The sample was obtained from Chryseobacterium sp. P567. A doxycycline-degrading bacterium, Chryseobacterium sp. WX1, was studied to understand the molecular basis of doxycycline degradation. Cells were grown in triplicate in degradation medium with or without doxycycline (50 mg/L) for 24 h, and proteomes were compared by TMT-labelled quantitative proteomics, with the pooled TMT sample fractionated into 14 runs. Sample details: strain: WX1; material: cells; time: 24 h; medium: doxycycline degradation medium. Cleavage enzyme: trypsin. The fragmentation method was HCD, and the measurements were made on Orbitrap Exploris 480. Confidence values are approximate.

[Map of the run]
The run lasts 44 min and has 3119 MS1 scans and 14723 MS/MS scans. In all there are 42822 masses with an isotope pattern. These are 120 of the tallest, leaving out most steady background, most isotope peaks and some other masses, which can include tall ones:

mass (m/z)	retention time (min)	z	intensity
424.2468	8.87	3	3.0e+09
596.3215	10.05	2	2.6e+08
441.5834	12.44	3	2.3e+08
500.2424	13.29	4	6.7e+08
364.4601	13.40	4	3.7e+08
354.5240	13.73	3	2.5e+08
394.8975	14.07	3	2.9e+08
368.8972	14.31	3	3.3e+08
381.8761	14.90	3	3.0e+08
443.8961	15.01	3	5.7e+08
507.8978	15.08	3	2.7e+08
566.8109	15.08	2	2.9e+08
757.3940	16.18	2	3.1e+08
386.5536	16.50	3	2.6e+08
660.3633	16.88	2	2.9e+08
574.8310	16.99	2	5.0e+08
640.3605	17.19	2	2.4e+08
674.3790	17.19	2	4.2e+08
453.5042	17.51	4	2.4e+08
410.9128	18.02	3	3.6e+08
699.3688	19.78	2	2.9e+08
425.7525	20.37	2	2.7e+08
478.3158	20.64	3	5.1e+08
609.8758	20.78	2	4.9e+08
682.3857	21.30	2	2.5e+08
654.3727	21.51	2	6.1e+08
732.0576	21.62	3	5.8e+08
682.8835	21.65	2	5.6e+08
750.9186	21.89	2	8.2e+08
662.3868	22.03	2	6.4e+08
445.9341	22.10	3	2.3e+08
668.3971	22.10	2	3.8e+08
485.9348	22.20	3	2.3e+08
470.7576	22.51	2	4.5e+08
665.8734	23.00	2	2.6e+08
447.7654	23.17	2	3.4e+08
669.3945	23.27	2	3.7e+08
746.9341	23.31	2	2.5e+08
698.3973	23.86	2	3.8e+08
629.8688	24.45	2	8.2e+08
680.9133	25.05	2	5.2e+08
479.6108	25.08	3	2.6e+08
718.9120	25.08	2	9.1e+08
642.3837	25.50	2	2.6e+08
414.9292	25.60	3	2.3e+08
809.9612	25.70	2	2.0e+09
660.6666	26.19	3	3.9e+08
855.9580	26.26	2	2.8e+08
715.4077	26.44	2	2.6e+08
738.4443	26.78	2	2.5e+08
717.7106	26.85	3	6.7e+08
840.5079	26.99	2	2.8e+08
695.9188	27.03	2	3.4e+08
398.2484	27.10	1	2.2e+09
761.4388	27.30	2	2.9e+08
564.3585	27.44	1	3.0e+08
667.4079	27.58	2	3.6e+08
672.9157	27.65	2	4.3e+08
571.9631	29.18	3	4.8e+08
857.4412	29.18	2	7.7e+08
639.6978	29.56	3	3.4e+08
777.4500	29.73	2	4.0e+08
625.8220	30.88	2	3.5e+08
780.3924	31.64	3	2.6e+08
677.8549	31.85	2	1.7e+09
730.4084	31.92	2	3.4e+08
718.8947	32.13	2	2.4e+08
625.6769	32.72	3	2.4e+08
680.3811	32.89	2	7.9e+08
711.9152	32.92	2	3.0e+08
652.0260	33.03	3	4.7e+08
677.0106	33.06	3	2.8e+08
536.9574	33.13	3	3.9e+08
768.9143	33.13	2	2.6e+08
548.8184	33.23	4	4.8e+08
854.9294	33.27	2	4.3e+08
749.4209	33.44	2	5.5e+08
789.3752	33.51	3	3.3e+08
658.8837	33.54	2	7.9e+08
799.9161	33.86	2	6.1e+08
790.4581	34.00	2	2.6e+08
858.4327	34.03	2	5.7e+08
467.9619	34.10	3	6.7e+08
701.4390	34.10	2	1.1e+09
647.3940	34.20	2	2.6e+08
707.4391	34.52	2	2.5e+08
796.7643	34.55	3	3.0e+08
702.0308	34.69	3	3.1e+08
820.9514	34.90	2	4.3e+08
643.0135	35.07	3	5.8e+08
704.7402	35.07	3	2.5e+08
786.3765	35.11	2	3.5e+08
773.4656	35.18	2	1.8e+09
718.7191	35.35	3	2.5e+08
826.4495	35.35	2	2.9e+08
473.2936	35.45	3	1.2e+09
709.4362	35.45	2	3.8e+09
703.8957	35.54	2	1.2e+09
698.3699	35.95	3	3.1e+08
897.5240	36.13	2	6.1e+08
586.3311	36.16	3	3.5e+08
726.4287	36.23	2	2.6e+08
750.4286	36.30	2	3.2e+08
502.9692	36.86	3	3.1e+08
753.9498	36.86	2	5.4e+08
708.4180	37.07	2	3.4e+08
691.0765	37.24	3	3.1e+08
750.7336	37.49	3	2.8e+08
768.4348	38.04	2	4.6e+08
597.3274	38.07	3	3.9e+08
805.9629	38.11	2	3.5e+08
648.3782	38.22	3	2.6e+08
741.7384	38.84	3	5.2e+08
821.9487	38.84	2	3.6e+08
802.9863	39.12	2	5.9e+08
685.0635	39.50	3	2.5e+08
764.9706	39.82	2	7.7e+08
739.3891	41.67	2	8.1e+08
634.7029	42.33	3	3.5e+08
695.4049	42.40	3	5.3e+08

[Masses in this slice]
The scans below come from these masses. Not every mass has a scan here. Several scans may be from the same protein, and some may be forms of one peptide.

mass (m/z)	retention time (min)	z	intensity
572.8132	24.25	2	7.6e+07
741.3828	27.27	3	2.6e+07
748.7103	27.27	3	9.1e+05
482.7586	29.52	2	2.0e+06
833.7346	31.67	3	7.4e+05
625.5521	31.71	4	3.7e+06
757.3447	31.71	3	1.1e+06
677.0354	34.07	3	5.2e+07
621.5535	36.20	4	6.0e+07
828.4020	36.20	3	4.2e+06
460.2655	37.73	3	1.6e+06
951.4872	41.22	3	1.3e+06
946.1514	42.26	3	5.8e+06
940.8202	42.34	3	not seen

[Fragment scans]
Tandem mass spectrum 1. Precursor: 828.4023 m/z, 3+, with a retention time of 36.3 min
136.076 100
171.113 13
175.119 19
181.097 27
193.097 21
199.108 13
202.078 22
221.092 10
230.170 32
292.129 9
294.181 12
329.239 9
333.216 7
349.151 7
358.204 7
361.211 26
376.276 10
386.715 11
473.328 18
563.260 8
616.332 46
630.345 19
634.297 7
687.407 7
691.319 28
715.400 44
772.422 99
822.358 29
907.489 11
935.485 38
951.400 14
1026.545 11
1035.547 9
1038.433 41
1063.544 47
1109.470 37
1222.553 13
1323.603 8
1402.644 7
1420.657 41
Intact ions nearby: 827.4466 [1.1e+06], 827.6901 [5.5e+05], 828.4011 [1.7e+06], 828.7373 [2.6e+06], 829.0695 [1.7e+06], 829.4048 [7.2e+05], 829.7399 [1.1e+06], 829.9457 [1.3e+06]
Identified fragments: 136.076 = imm Y, 171.113 = int(AV), 175.119 = y1, 181.097 = int(PT-18), 193.097 = int(GY-28), 199.108 = int(PT), 221.092 = int(GY), 230.170 = intact tag, 292.129 = int(YQ), 333.216 = a1, 349.151 = int(GYQ), 361.211 = b1, 563.260 = y4, 616.332 = b4, 634.297 = y5, 687.407 = a5, 691.319 = y6, 715.400 = b5, 772.422 = b6, 822.358 = y7, 907.489 = a7, 935.485 = b7, 951.400 = y8, 1035.547 = a8, 1038.433 = y9, 1063.544 = b8, 1109.470 = y10, 1222.553 = y11, 1323.603 = y12, 1402.644 = y13-18, 1420.657 = y13
Best match: [+229.1629]-MPSAVGYQPTLASEMGAMQER
Confidence in the match: 99%
Alternatives: -
Source protein: ATP synthase subunit beta (atpD, A0A411DN17, Chryseobacterium indologenes)

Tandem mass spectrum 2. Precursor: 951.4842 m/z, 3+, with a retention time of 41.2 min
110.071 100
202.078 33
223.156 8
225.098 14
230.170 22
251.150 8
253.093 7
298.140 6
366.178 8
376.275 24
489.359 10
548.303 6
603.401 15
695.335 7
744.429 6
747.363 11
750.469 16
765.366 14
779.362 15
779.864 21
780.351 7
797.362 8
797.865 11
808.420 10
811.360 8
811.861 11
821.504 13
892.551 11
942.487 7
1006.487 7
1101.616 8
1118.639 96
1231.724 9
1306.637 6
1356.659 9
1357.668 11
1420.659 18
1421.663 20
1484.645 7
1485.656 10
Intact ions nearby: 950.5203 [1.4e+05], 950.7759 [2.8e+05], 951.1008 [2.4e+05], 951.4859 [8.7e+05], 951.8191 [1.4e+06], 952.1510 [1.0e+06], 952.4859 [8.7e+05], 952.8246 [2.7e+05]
Identified fragments: 110.071 = imm H, 223.156 = int(HL-28), 225.098 = int(DH-28), 230.170 = intact tag, 251.150 = int(HL), 253.093 = int(DH), 298.140 = int(PEA), 366.178 = int(LDH), 376.275 = y1, 489.359 = y2, 548.303 = b3, 603.401 = y3, 695.335 = b4, 750.469 = y4, 808.420 = b5, 811.360 = b12(2+), 811.861 = b12(2+) M+1, 821.504 = y5, 892.551 = y6, 1006.487 = b7-64, 1101.616 = y8-17, 1118.639 = y8, 1231.724 = y9, 1420.659 = b11-64, 1421.663 = b11-64 M+1, 1484.645 = b11, 1485.656 = b11 M+1
Best match: [+229.1629]-GFNM[+15.9949]IM[+15.9949]DGELDHLPEAAFNLK[+229.1629]
Confidence in the match: 99%
Alternatives: -
Source protein: ATP synthase subunit beta (atpD, A0A411DN17, Chryseobacterium indologenes)

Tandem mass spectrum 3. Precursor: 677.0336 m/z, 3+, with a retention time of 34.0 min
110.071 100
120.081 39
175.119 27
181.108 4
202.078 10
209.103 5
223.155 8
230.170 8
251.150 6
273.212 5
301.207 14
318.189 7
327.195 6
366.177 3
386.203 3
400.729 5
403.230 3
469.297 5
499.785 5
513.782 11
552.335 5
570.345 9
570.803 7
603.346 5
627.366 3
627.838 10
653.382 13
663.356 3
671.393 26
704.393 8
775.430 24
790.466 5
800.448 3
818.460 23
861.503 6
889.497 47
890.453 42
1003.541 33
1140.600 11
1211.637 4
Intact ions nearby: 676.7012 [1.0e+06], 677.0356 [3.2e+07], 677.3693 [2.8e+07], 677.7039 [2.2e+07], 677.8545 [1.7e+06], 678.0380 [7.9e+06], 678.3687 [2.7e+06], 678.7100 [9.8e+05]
Identified fragments: 110.071 = imm H, 120.081 = imm F, 175.119 = y1, 181.108 = int(AH-28), 209.103 = int(AH), 223.155 = int(HL-28), 230.170 = intact tag, 251.150 = int(HL), 273.212 = a1, 301.207 = b1, 366.177 = int(HLD), 386.203 = y3-17, 403.230 = y3, 469.297 = b3, 513.782 = b8(2+), 552.335 = b4-18, 570.345 = b4, 570.803 = y10(2+), 603.346 = y5, 627.838 = b10(2+), 653.382 = b5-18, 663.356 = b11(2+), 671.393 = b5, 704.393 = y6, 775.430 = y7, 790.466 = a6, 800.448 = b6-18, 818.460 = b6, 861.503 = a7, 889.497 = b7, 890.453 = y8, 1003.541 = y9, 1140.600 = y10, 1211.637 = y11
Best match: [+229.1629]-APATTFAHLDATTVLDR
Confidence in the match: 99%
Alternatives: -
Source protein: ATP synthase subunit beta (atpD, A0A411DN17, Chryseobacterium indologenes)

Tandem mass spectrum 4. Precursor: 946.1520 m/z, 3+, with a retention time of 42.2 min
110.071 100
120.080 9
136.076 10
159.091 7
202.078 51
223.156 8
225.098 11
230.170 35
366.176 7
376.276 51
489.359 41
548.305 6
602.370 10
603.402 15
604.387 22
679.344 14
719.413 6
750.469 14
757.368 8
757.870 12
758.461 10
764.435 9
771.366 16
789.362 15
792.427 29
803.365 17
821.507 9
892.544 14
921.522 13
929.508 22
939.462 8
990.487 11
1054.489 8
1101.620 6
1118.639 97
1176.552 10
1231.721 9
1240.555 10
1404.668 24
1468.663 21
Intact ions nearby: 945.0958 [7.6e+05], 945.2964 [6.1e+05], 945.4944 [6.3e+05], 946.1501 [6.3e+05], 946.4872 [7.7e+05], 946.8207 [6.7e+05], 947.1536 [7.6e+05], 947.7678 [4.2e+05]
Against scan 2, this peptide measures about 16.00 Da lighter. The peaks in common include scan 2's y1, y2, y3, y4, y5, y6, y8 and y9. Moved by the same mass, divided by the ion's charge: scan 2's b4 to 679.344, b5 to 792.427, b11 to 1468.663, b12(2+) to 803.365.
Identified fragments: 110.071 = imm H, 120.080 = imm F, 230.170 = intact tag, 366.176 = int(LDH), 376.276 = y1, 489.359 = y2, 548.305 = b3, 603.402 = y3, 679.344 = b4, 750.469 = y4, 764.435 = a5, 792.427 = b5, 803.365 = b12(2+), 821.507 = y5, 892.544 = y6, 939.462 = b6, 990.487 = b7-64, 1054.489 = b7, 1101.620 = y8-17, 1118.639 = y8, 1176.552 = b9-64, 1231.721 = y9, 1240.555 = b9, 1404.668 = b11-64, 1468.663 = b11
Best match: [+229.1629]-GFNMIM[+15.9949]DGELDHLPEAAFNLK[+229.1629]
Confidence in the match: 99%
Alternatives: -
Source protein: ATP synthase subunit beta (atpD, A0A411DN17, Chryseobacterium indologenes)

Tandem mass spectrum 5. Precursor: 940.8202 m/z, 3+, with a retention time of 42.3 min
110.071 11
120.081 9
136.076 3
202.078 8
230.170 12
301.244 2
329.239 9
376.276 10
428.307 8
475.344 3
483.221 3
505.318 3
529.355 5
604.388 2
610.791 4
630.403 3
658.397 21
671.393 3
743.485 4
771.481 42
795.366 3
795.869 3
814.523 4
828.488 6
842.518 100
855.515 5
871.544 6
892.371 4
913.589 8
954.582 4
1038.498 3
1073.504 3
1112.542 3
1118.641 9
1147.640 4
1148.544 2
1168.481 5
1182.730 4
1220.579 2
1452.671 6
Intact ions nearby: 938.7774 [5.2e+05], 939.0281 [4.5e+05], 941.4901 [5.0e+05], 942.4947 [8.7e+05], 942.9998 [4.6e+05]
Relative to scan 4, this peptide measures about 16.00 Da lighter. Recurring here: that scan's y1 and y8. Shifted by that mass, divided by the ion's charge: scan 4's b7 to 1038.498, b11 to 1452.671, b12(2+) to 795.366.
Identified fragments: 110.071 = imm H, 120.081 = imm F, 230.170 = intact tag, 376.276 = y1, 795.366 = b12(2+), 795.869 = b12(2+) M+1, 1038.498 = b7, 1118.641 = y8, 1452.671 = b11
Best match: [+229.1629]-GFNMIMDGELDHLPEAAFNLK[+229.1629]
Confidence in the match: 90%
Alternatives: -
Source protein: ATP synthase subunit beta (atpD, A0A411DN17, Chryseobacterium indologenes)

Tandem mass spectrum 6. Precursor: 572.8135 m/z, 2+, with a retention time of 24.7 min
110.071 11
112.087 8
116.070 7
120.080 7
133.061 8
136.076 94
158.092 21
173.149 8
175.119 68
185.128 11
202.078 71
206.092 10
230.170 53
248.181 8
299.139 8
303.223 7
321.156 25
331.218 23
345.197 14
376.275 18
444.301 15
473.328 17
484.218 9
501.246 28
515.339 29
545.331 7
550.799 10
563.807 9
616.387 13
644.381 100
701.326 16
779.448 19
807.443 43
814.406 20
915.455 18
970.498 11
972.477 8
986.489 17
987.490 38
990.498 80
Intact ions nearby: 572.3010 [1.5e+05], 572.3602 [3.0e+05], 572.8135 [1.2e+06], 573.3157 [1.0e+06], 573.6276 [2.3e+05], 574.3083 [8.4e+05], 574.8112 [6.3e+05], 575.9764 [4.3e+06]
Identified fragments: 112.087 = imm R-17, 136.076 = imm Y, 158.092 = y1-17, 175.119 = y1, 185.128 = int(LA), 230.170 = intact tag, 303.223 = a1, 321.156 = y2-17, 331.218 = b1, 444.301 = b2, 484.218 = y3-17, 501.246 = y3, 515.339 = b3, 563.807 = precursor-18(2+), 616.387 = a4, 644.381 = b4, 701.326 = y5, 779.448 = a5, 807.443 = b5, 814.406 = y6
Best match: [+229.1629]-TLAEYYR
Confidence in the match: 99%
Alternatives: -
Source protein: ATP synthase subunit beta (atpD, A0A411DN17, Chryseobacterium indologenes)

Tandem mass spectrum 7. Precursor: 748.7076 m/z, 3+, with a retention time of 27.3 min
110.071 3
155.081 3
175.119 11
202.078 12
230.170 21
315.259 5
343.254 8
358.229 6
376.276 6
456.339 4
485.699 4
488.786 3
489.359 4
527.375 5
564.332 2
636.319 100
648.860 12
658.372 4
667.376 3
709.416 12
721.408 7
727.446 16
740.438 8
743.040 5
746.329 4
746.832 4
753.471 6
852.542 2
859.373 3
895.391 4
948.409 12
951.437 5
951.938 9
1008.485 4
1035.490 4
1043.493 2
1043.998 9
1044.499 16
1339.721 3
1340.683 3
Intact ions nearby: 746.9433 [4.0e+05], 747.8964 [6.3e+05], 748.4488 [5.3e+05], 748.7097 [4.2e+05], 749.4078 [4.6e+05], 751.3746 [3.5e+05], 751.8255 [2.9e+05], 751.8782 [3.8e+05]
Identified fragments: 110.071 = imm H, 175.119 = y1, 230.170 = intact tag, 315.259 = a1, 343.254 = b1, 456.339 = b2, 527.375 = b3, 648.860 = b10(2+), 743.040 = precursor-17(3+), 746.329 = y12(2+), 746.832 = y12(2+) M+1, 753.471 = b5, 852.542 = b6, 859.373 = y14(2+), 948.409 = y7, 951.437 = y16(2+), 951.938 = y16(2+) M+1
Best match: [+229.1629]-ILAPEVIGHDHYNC[+57.0215]AQR plus a sodium ion in place of a proton (+21.982 Da), site not determined
Confidence in the match: 40%
Alternatives: -
Source protein: ATP synthase subunit beta (atpD, A0A411DN17, Chryseobacterium indologenes), if the peptide is right

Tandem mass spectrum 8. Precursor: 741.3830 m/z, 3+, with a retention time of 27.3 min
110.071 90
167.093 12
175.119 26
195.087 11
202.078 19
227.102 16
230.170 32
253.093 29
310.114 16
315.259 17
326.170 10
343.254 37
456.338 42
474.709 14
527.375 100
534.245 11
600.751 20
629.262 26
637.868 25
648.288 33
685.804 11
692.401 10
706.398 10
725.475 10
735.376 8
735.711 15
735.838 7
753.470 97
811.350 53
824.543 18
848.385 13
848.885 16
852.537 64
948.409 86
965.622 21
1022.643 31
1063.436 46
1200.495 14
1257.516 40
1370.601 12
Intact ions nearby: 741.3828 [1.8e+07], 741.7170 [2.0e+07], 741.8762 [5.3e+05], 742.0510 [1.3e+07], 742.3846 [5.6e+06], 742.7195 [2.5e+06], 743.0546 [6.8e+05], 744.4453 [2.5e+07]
Identified fragments: 110.071 = imm H, 167.093 = int(GH-28), 175.119 = y1, 195.087 = int(GH), 227.102 = int(PE), 230.170 = intact tag, 253.093 = int(HD), 310.114 = int(GHD), 315.259 = a1, 326.170 = int(PEV), 343.254 = b1, 456.338 = b2, 474.709 = y7(2+), 527.375 = b3, 534.245 = y4, 600.751 = y9(2+), 629.262 = y10(2+), 637.868 = b10(2+), 648.288 = y5, 685.804 = y11(2+), 706.398 = b11(2+), 725.475 = a5, 735.376 = precursor-18(3+), 735.711 = precursor-17(3+), 753.470 = b5, 811.350 = y6, 824.543 = a6, 848.385 = y14(2+), 848.885 = y14(2+) M+1, 852.537 = b6, 948.409 = y7, 965.622 = b7, 1022.643 = b8, 1063.436 = y8, 1200.495 = y9, 1257.516 = y10, 1370.601 = y11
Best match: [+229.1629]-ILAPEVIGHDHYNC[+57.0215]AQR
Confidence in the match: 99%
Alternatives: -
Source protein: ATP synthase subunit beta (atpD, A0A411DN17, Chryseobacterium indologenes)

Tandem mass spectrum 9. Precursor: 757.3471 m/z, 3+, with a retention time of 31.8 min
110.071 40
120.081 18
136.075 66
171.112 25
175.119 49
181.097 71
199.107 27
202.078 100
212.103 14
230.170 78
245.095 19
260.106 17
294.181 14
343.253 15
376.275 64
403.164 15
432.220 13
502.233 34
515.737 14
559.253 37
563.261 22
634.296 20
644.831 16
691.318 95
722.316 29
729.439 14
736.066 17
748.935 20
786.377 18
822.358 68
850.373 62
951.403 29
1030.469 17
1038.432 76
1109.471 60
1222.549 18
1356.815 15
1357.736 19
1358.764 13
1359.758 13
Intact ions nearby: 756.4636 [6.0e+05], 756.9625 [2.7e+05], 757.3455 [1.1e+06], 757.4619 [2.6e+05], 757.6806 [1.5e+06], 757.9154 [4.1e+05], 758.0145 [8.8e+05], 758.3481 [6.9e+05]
Against scan 1, this peptide measures about 213.17 Da lighter. Recurring here: scan 1's y4, y5, y6, y7, y8, y9, y10 and y11. Moved by the same mass: scan 1's b4 to 403.164, b5 to 502.233, b6 to 559.253, b7 to 722.316, b8 to 850.373.
Identified fragments: 136.075 = imm Y, 171.112 = int(AV), 175.119 = y1, 181.097 = b2-64, 199.107 = int(PT), 245.095 = b2, 260.106 = int(MQ), 403.164 = b4, 432.220 = y3, 502.233 = b5, 559.253 = b6, 563.261 = y4, 634.296 = y5, 691.318 = y6, 722.316 = b7, 786.377 = b8-64, 822.358 = y7, 850.373 = b8, 951.403 = y8, 1030.469 = b10-18, 1038.432 = y9, 1109.471 = y10, 1222.549 = y11
Best match: M[+15.9949]PSAVGYQPTLASEMGAMQER
Confidence in the match: 98%
Alternatives: -
Source protein: ATP synthase subunit beta (atpD, A0A411DN17, Chryseobacterium indologenes)

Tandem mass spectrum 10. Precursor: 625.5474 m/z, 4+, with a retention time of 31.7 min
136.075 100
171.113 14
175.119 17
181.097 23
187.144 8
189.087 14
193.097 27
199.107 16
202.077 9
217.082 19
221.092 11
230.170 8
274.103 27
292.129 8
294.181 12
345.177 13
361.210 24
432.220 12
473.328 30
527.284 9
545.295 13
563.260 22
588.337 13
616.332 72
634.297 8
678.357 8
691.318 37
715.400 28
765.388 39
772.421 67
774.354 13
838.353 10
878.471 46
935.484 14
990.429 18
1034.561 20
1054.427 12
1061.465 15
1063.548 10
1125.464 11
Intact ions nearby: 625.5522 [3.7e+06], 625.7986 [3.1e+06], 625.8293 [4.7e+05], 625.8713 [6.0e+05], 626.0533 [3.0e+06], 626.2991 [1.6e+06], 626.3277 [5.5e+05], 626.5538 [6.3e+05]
Compared with scan 9, this peptide measures about 229.14 Da heavier. The peaks in common include that scan's y1, y3, y4, y5 and y6.
Identified fragments: 136.075 = imm Y, 171.113 = int(AV), 175.119 = y1, 181.097 = int(PT-18), 189.087 = int(SE-28), 193.097 = int(GY-28), 199.107 = int(PT), 217.082 = int(SE), 221.092 = int(GY), 230.170 = intact tag, 292.129 = int(YQ), 361.210 = b1, 432.220 = y3, 527.284 = b3-18, 545.295 = b3, 563.260 = y4, 588.337 = a4, 616.332 = b4, 634.297 = y5, 691.318 = y6, 715.400 = b5, 772.421 = b6, 774.354 = y7-64, 838.353 = y7, 935.484 = b7, 990.429 = y9-64, 1054.427 = y9, 1061.465 = y10-64, 1063.548 = b8, 1125.464 = y10
Best match: [+229.1629]-MPSAVGYQPTLASEM[+15.9949]GAMQER
Confidence in the match: 90%
Alternatives: -
Source protein: ATP synthase subunit beta (atpD, A0A411DN17, Chryseobacterium indologenes)

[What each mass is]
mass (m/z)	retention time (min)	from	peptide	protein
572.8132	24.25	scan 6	[+229.1629]-TLAEYYR	atpD
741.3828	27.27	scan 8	[+229.1629]-ILAPEVIGHDHYNC[+57.0215]AQR	atpD
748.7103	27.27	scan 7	[+229.1629]-ILAPEVIGHDHYNC[+57.0215]AQR + a sodium ion in place of a proton (+21.982 Da) (site open) (only a guess)	atpD, if the peptide is right
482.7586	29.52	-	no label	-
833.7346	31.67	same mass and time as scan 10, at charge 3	[+229.1629]-MPSAVGYQPTLASEM[+15.9949]GAMQER	atpD
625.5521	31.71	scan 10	[+229.1629]-MPSAVGYQPTLASEM[+15.9949]GAMQER	atpD
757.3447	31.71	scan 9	M[+15.9949]PSAVGYQPTLASEMGAMQER	atpD
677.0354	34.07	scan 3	[+229.1629]-APATTFAHLDATTVLDR	atpD
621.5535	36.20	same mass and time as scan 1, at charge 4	[+229.1629]-MPSAVGYQPTLASEMGAMQER	atpD
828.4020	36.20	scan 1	[+229.1629]-MPSAVGYQPTLASEMGAMQER	atpD
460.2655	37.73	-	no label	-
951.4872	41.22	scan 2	[+229.1629]-GFNM[+15.9949]IM[+15.9949]DGELDHLPEAAFNLK[+229.1629]	atpD
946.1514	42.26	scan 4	[+229.1629]-GFNMIM[+15.9949]DGELDHLPEAAFNLK[+229.1629]	atpD
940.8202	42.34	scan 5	[+229.1629]-GFNMIMDGELDHLPEAAFNLK[+229.1629]	atpD

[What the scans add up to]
- Scans 1, 2, 3, 4, 5, 6, 8, 9 and 10: 5 peptides of ATP synthase subunit beta (atpD, A0A411DN17, Chryseobacterium indologenes). These scans cover residues 258-264, 299-319, 345-361, 381-397 and 464-484 of its 502 residues. Scan 7 may belong here too.